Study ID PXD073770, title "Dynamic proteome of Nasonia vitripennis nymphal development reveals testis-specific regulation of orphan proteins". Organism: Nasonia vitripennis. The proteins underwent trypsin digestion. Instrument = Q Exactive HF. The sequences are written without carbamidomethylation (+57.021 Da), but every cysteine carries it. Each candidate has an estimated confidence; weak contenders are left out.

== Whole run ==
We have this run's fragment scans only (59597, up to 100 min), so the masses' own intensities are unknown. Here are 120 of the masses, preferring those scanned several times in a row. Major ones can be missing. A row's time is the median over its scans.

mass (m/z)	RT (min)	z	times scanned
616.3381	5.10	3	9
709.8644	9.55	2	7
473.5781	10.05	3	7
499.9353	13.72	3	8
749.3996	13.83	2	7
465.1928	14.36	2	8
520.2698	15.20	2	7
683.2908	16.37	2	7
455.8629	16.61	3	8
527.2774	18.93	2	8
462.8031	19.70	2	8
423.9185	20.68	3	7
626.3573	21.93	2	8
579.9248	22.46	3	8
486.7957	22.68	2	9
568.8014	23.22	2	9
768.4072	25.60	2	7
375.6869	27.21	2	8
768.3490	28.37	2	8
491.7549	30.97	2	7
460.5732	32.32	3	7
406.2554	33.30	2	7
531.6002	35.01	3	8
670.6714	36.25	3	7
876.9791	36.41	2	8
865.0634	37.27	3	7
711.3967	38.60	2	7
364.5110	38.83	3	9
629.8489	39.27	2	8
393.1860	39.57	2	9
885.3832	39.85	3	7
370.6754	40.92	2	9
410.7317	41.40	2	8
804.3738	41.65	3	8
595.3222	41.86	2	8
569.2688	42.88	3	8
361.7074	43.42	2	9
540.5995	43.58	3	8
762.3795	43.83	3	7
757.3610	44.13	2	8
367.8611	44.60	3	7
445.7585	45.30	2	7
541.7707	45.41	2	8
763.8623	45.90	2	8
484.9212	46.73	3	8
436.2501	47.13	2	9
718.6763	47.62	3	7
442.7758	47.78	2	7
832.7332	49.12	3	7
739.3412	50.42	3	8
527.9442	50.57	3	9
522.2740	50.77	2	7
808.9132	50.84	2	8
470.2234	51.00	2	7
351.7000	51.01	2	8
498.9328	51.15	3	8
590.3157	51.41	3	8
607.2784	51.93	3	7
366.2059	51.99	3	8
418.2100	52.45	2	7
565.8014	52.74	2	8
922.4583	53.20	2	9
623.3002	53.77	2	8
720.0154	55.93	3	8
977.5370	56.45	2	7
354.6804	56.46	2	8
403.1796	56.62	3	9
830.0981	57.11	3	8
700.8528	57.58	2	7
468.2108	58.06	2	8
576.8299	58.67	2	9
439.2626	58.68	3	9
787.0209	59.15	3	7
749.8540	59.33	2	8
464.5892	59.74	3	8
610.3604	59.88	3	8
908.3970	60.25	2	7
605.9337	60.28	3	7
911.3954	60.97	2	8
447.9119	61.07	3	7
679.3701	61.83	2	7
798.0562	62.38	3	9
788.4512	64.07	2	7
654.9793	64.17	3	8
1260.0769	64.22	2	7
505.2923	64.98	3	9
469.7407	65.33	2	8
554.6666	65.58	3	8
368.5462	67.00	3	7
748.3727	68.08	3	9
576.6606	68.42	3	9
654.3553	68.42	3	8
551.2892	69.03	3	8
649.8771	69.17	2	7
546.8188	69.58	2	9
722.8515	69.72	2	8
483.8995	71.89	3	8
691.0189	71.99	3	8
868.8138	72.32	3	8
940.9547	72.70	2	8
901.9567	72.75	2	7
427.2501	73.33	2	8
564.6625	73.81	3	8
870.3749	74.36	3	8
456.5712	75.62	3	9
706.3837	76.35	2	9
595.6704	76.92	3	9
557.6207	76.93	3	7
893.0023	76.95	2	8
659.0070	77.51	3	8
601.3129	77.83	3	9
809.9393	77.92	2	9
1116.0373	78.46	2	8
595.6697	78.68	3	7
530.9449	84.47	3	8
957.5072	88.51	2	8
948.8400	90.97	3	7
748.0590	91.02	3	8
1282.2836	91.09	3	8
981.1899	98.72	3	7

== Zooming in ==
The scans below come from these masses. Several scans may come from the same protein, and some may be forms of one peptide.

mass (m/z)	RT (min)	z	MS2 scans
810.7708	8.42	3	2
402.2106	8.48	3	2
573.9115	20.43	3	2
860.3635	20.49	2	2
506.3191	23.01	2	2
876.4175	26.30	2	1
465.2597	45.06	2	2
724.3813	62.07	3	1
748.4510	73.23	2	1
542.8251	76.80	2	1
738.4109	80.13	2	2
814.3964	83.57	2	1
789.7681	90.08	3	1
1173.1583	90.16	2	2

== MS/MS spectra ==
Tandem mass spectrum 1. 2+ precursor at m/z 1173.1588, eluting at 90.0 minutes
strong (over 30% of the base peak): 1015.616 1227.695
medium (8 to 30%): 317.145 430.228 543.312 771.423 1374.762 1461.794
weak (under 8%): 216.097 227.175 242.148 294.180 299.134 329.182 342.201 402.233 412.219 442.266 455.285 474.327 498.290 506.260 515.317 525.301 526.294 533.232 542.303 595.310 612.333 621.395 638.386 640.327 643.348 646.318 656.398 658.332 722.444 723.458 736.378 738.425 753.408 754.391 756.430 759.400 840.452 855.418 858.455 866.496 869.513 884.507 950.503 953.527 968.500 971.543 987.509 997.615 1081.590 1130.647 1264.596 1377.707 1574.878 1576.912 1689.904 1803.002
Matched peaks:
y9	1015.616
y11	1227.695
b4	430.228
b5	543.312
y12	1374.762
y13	1461.794
b3	317.145
b7	771.423
y15	1689.904
b6	656.398
y6	722.444
b8	884.507
y16	1803.002
y14	1574.878
b5-18	525.301
b7-18	753.408
a4	402.233
b9-18	953.527
y5	621.395
b3-18	299.134
b7-17	754.391
y4	474.327
b8-18	866.496
a5	515.317
b4-18	412.219
internal-IILD	455.285
internal-SQI	329.182
b6-18	638.386
internal-PPV	294.180
internal-II	227.175
internal-PDPPV	506.260
internal-QI	242.148
b9	971.543
internal-SQII	442.266
internal-SQ	216.097
internal-ILD	342.201
y10	1130.647
Suggested sequence: TSQIILDLSFPDPPVTFTLIK, confident, 99%

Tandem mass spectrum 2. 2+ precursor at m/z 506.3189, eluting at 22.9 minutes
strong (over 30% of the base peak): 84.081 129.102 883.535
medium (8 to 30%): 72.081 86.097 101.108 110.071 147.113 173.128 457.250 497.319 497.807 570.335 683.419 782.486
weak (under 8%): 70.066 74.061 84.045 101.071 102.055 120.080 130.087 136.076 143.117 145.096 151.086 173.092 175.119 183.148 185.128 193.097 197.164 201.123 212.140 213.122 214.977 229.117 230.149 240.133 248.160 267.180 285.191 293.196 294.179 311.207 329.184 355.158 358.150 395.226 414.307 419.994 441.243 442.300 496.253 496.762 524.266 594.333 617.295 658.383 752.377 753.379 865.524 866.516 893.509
Matched peaks:
Imm-K-17	84.081
y8	883.535
y7	782.486
y6	683.419
y5	570.335
precursor-17^2+	497.807
Imm-L/I	86.097
a1	101.108
y4	457.250
Imm-V	72.081
b2	230.149
y1	175.119
b2-18	212.140
Imm-P	70.066
Imm-Q-17	84.045
y8-18	865.524
Imm-Q	101.071
b2-17	213.122
Imm-T	74.061
b4	442.300
a4	414.307
b3-18	311.207
Suggested sequence: KTVLIQGPR, confident, 99%

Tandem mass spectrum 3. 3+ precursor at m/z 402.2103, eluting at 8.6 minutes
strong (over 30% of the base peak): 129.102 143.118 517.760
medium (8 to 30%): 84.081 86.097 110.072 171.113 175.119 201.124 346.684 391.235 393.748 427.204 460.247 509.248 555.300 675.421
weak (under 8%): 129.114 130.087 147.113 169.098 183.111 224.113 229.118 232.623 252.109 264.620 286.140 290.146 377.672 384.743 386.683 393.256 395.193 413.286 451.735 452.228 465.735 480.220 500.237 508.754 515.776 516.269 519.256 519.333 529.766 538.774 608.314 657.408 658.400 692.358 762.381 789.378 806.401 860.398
Matched peaks:
a2	143.118
y8^2+	517.760
Imm-L/I	86.097
Imm-K-17	84.081
y1	175.119
internal-ID-28	201.124
y3	427.204
y4	555.300
y8-17^2+	509.248
b2	171.113
Imm-H	110.072
y7^2+	460.247
y5^2+	346.684
y5	692.358
y6-17^2+	395.193
y6	806.401
internal-ID	229.118
y2	290.146
y7-17^2+	451.735
y8-18^2+	508.754
internal-NH	252.109
b3	286.140
internal-DINH	480.220
y6-17	789.378
internal-NH-28	224.113
Imm-R	129.114
Suggested sequence: GIDINHKHDR, confident, 99%

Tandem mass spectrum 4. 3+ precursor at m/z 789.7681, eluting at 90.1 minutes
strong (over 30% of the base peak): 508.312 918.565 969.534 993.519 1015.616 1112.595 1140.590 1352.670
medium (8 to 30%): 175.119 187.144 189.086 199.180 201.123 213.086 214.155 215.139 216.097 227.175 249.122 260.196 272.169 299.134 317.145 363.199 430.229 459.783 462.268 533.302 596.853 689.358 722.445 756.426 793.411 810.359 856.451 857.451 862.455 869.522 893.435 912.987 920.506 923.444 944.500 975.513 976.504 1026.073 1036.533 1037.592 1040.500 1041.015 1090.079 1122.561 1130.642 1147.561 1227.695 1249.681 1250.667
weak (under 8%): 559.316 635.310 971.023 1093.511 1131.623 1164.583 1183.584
Against scan 1, the neutral mass is about 21.98 Da heavier. Shared peaks include that scan's b3, b4, y6, y9, y10 and y11. Moved by the same mass: scan 1's b7 to 793.411, b9 to 993.519.
Matched peaks:
y9^2+	508.312
y9	1015.616
b12	1352.670
y17^2+	969.534
y8	918.565
b10	1140.590
a10	1112.595
b9	993.519
b3	317.145
y18^2+	1026.073
y16^2+	912.987
internal-PD	213.086
y3^2+	187.144
b4	430.229
y11	1227.695
b3-18	299.134
internal-II-28	199.180
internal-TL	215.139
b9-18	975.513
y6	722.445
internal-II	227.175
y15^2+	856.451
y2	260.196
b2	189.086
y10	1130.642
y8^2+	459.783
internal-SQ	216.097
b7	793.411
internal-LS	201.123
internal-TF	249.122
Suggested sequence: TSQIILDLSFPDPPVTFTLIK + a sodium ion in place of a proton (+21.982 Da) (site open), fairly confident, 90%

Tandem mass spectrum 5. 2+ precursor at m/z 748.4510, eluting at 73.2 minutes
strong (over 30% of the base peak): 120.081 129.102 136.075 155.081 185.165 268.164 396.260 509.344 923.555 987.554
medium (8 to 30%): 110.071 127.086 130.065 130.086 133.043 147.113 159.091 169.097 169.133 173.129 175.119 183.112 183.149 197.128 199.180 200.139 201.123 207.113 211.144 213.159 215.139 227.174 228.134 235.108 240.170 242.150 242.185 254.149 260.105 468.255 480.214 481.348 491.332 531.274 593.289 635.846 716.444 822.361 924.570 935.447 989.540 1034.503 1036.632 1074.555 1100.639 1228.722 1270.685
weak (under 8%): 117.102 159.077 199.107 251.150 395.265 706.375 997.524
Matched peaks:
y9	987.554
y1-18	129.102
b5	509.344
y9-64	923.555
b2	155.081
b3	268.164
b4	396.260
b5-18	491.332
y1	147.113
a5	481.348
y10	1100.639
y1-17	130.086
a3	240.170
a2	127.086
y10-64	1036.632
y4	480.214
y11	1228.722
y5	593.289
internal-IPIA	395.265
y6	706.375
Suggested sequence: GPIKIPIALLEM(ox)GK, confident, 99%

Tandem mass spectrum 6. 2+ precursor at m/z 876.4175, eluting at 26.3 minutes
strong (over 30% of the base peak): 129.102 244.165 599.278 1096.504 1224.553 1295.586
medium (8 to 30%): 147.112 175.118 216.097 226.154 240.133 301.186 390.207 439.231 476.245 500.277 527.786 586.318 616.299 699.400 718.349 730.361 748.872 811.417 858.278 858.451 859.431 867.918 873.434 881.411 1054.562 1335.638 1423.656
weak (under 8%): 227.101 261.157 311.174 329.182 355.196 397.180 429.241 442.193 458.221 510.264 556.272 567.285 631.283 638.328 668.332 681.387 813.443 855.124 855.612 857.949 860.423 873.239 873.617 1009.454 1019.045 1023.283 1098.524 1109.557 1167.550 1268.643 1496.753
Matched peaks:
y1-18	129.102
y13	1224.553
y14	1295.586
y11	1096.504
y16	1423.656
b3	216.097
a4	301.186
y6	476.245
y9	881.411
y8	718.349
y1	147.112
b6-18	439.231
precursor-17^2+	867.918
b7-18	510.264
y12	1167.550
y10	1009.454
b4	329.182
b9-18	638.328
y3	261.157
b4-18	311.174
b8-18	567.285
Suggested sequence: TGGIGAAGASQYNQGGTGGK, confident, 99%

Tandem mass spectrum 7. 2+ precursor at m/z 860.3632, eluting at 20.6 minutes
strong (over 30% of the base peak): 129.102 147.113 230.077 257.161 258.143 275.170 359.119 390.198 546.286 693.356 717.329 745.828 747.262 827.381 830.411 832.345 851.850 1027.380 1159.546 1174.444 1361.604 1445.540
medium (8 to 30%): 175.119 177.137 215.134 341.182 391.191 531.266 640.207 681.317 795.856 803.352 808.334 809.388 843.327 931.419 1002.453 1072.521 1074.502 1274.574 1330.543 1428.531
Matched peaks:
y2	275.170
y2-17	258.143
y5	546.286
b13	1445.540
precursor-17^2+	851.850
y7	830.411
b2	230.077
y1-18	129.102
y6	693.356
b3	359.119
y2-18	257.161
y13^2+	745.828
y10	1159.546
y12	1361.604
y1	147.113
b10	1174.444
y3	390.198
b9	1027.380
y9	1072.521
b13-17	1428.531
y11	1274.574
Suggested sequence: NDESDSNQHFGVDQK, confident, 99%

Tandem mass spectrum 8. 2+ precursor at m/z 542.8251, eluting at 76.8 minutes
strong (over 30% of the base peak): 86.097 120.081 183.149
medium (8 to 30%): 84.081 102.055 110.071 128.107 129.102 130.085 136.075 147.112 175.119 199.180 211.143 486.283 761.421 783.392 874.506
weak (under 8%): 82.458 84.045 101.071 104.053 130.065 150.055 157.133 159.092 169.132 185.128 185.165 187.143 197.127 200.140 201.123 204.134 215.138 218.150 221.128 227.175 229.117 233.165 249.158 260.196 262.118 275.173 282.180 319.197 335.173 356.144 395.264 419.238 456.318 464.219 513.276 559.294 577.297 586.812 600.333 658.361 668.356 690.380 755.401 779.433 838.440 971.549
Matched peaks:
Imm-L/I	86.097
a2	183.149
y7	761.421
y1-18	129.102
y9^2+	486.283
b2	211.143
y1	147.112
Imm-K-17	84.081
internal-LL-28	199.180
y8	874.506
Imm-E	102.055
y1-17	130.085
y5-18	559.294
Imm-M	104.053
y9	971.549
internal-LL	227.175
y5	577.297
y2	204.134
internal-PIA	282.180
Imm-E-18	84.045
y6	690.380
internal-IA-28	157.133
internal-IA	185.128
y3	335.173
b4	395.264
y4	464.219
Suggested sequence: IPIALLEMGK, confident, 99%

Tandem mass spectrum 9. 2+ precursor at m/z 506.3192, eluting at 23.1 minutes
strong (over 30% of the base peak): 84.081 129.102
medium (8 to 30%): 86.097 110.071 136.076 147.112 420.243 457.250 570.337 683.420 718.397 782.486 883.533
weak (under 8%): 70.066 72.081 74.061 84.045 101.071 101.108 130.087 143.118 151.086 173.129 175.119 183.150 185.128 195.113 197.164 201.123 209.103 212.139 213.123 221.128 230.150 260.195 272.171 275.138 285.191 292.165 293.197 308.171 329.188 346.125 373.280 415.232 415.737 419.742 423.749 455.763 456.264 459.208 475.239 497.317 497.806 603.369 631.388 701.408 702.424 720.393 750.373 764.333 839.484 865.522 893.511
The same precursor as scan 2 and at about the same time. Recurring here: scan 2's b2, y1, y4, y5, y6, y7 and y8.
Matched peaks:
Imm-K-17	84.081
y8	883.533
y7	782.486
y6	683.420
y5	570.337
Imm-L/I	86.097
y4	457.250
precursor-18^2+	497.317
precursor-17^2+	497.806
a1	101.108
b2	230.150
Imm-V	72.081
y1	175.119
y8-18	865.522
b2-18	212.139
Imm-P	70.066
y2	272.171
Imm-Q	101.071
Imm-Q-17	84.045
b2-17	213.123
Imm-T	74.061
Suggested sequence: KTVLIQGPR, confident, 99%

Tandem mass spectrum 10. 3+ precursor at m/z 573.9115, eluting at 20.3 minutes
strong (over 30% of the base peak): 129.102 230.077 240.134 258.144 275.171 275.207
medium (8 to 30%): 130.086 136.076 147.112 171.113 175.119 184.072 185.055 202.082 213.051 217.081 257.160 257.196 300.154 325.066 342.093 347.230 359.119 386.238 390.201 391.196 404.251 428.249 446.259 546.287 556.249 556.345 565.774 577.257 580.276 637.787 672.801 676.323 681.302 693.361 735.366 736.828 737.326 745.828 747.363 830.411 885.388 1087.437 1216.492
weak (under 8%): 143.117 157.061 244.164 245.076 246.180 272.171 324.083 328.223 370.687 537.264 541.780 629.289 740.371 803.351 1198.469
The same neutral mass as scan 7, in a different charge state and at about the same time. Shared peaks include scan 7's b3, y1, y2, y3, y5, y6, y7 and y13^2+.
Matched peaks:
y1-18	129.102
y2-17	258.144
b2	230.077
y2	275.171
y12^2+	681.302
a2	202.082
y2-18	257.160
y1	147.112
y6	693.361
y5	546.287
y10^2+	580.276
y7	830.411
y6-17	676.323
y11^2+	637.787
b2-17	213.051
y3	390.201
y13^2+	745.828
y1-17	130.086
y13-18^2+ M+1	737.326
internal-ES	217.081
y13-18^2+	736.828
b3	359.119
b3-17	342.093
y12-17^2+	672.801
internal-DE	245.076
Suggested sequence: NDESDSNQHFGVDQK, confident, 99%

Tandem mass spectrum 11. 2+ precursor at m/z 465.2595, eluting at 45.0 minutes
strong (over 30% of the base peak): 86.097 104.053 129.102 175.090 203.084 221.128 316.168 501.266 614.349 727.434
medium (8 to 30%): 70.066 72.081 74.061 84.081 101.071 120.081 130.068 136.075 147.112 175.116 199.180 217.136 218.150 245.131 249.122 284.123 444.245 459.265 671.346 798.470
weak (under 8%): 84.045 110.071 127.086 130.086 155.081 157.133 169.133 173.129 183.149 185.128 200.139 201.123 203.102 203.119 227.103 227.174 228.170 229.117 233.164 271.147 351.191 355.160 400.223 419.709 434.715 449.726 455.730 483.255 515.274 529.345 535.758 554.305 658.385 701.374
Matched peaks:
Imm-L/I	86.097
b2	203.084
y5	501.266
a2	175.090
Imm-M	104.053
y1-18	129.102
y6	614.349
b3	316.168
y7	727.434
y2	218.150
y4	444.245
y8	798.470
internal-LL-28	199.180
Imm-P	70.066
Imm-K-17	84.081
y1	147.112
internal-GPE	284.123
internal-GPEA	355.160
y2-18	200.139
Imm-E-18	84.045
y1-17	130.086
internal-LL	227.174
y2-17	201.123
internal-PE	227.103
internal-AL-28	157.133
internal-GP	155.081
y5-18	483.255
internal-GP-28	127.086
internal-AL	185.128
Suggested sequence: MALLGPEAK, confident, 99%

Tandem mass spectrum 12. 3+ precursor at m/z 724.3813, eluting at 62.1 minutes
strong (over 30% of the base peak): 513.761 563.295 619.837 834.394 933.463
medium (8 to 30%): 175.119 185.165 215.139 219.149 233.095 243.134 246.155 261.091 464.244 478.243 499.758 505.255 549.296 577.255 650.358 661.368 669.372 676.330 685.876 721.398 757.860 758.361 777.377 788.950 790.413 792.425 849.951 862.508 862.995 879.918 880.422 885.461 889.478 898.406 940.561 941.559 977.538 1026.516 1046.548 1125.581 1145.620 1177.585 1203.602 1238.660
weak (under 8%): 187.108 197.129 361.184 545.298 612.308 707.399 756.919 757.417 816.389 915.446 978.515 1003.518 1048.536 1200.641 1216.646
Matched peaks:
y8	834.394
b10^2+	563.295
y9	933.463
b11^2+	619.837
b9^2+	513.761
y10	1046.548
y2	246.155
y7	777.377
y5	577.255
b10	1125.581
b12^2+	669.372
y6	676.330
y1	175.119
y11	1145.620
b8^2+	478.243
b11	1238.660
b9	1026.516
y8-18	816.389
y9-18	915.446
y12	1216.646
y3	361.184
Suggested sequence: KPGRENCIAVIVGTVTDDAR, confident, 99%

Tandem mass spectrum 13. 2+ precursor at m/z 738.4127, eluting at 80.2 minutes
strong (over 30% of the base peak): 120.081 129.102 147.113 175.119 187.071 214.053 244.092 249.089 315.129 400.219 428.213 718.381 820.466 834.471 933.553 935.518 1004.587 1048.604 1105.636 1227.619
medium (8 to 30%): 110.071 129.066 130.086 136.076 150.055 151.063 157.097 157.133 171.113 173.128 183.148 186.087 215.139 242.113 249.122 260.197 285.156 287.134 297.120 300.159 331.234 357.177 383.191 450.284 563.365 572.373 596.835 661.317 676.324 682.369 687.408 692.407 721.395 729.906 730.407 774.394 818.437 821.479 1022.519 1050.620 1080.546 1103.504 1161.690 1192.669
Matched peaks:
y8	935.518
b4	315.129
y9	1048.604
Imm-F	120.081
b5	428.213
y1-18	129.102
a5	400.219
y7	834.471
internal-GGE	244.092
y1	147.113
b3	186.087
a4	287.134
y10	1161.690
internal-DQL	357.177
y2	260.197
y3	331.234
y1-17	130.086
b4-18	297.120
y5	572.373
y6	687.408
b2	129.066
Suggested sequence: AGGEIITFDQLALK, confident, 99%

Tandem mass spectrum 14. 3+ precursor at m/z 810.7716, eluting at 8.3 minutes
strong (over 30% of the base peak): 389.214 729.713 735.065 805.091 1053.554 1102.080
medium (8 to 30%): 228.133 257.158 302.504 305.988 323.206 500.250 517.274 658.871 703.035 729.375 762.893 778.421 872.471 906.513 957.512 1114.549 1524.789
Matched peaks:
y18^2+	1053.554
y19^2+	1102.080
precursor-17^3+	805.091
y3	389.214
y9	1114.549
y13^2+	762.893
y4-17	500.250
y4	517.274
b3	228.133
y13	1524.789
b9	906.513
y2-18	257.158
b8	778.421
b13^2+	658.871
y7	872.471
internal-PPK	323.206
b18^2+	957.512
Suggested sequence: VGAPPKNNKPANKNQNQIQNQK, fairly confident, 90%

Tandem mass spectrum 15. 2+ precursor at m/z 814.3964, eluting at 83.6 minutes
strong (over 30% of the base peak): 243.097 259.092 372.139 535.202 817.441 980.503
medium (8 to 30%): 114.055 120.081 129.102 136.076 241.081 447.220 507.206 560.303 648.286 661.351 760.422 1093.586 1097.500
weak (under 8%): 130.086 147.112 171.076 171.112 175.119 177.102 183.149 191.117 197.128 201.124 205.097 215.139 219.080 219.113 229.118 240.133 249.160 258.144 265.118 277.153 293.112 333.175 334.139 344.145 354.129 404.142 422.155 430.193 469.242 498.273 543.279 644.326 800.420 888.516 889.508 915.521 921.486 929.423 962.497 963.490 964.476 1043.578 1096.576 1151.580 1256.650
Matched peaks:
b3	372.139
y8	817.441
b4	535.202
y9	980.503
internal-EE	259.092
b2	243.097
y6	661.351
Imm-Y	136.076
y10	1093.586
y4	447.220
b5	648.286
y1-18	129.102
b1	114.055
y5	560.303
a4	507.206
y7	760.422
internal-EE-18	241.081
y3	333.175
y1	147.112
y11	1256.650
internal-YL-28	249.160
y8-17	800.420
y4-17	430.193
y1-17	130.086
internal-EY	293.112
internal-TL	215.139
y6-17	644.326
y2-18	258.144
internal-YL	277.153
internal-EY-28	265.118
y9-18	962.497
internal-EEY	422.155
internal-VT	201.124
a3	344.145
b3-18	354.129
internal-TL-18	197.128
internal-EEY-18	404.142
y5-17	543.279
Suggested sequence: (ac)-AEEYLYGVTLNGEK, confident, 99%

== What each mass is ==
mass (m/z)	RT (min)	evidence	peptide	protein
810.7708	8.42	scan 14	VGAPPKNNKPANKNQNQIQNQK	Nucleoplasmin core domain-containing protein (A0A7M7T9Y9)
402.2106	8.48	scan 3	GIDINHKHDR	Large ribosomal subunit protein eL18 (A0A7M7H1R7)
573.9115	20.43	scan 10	NDESDSNQHFGVDQK	Nucleoplasmin core domain-containing protein (A0A7M7T9Y9)
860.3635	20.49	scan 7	NDESDSNQHFGVDQK	Nucleoplasmin core domain-containing protein (A0A7M7T9Y9)
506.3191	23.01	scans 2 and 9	KTVLIQGPR	Large ribosomal subunit protein eL18 (A0A7M7H1R7)
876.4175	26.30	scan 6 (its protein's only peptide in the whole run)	TGGIGAAGASQYNQGGTGGK	LIM zinc-binding domain-containing protein (A0A7M7QZM5) (rests on one peptide)
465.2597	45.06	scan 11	MALLGPEAK	Nucleoplasmin core domain-containing protein (A0A7M7T9Y9)
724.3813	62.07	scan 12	KPGRENCIAVIVGTVTDDAR	Large ribosomal subunit protein eL18 (A0A7M7H1R7)
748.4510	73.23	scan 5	GPIKIPIALLEM(ox)GK	Nucleoplasmin core domain-containing protein (A0A7M7T9Y9)
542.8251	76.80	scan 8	IPIALLEMGK	Nucleoplasmin core domain-containing protein (A0A7M7T9Y9)
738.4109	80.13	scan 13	AGGEIITFDQLALK	Large ribosomal subunit protein eL18 (A0A7M7H1R7)
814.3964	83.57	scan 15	(ac)-AEEYLYGVTLNGEK	Nucleoplasmin core domain-containing protein (A0A7M7T9Y9)
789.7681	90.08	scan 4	TSQIILDLSFPDPPVTFTLIK and a sodium ion in place of a proton (+21.982 Da), position not fixed by the fragments	Nucleoplasmin core domain-containing protein (A0A7M7T9Y9)
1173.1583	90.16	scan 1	TSQIILDLSFPDPPVTFTLIK	Nucleoplasmin core domain-containing protein (A0A7M7T9Y9)

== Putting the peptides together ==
- Scans 1, 4, 5, 7, 8, 10, 11, 14 and 15: 7 peptides of Nucleoplasmin core domain-containing protein (A0A7M7T9Y9). These scans cover residues 2-15, 26-40, 45-53, 69-103 and 162-183 of its 185 residues.
- Scans 2, 3, 9, 12 and 13: 4 peptides of Large ribosomal subunit protein eL18 (103315334, A0A7M7H1R7). These scans cover residues 2-11, 72-91, 116-129 and 135-143 of its 188 residues.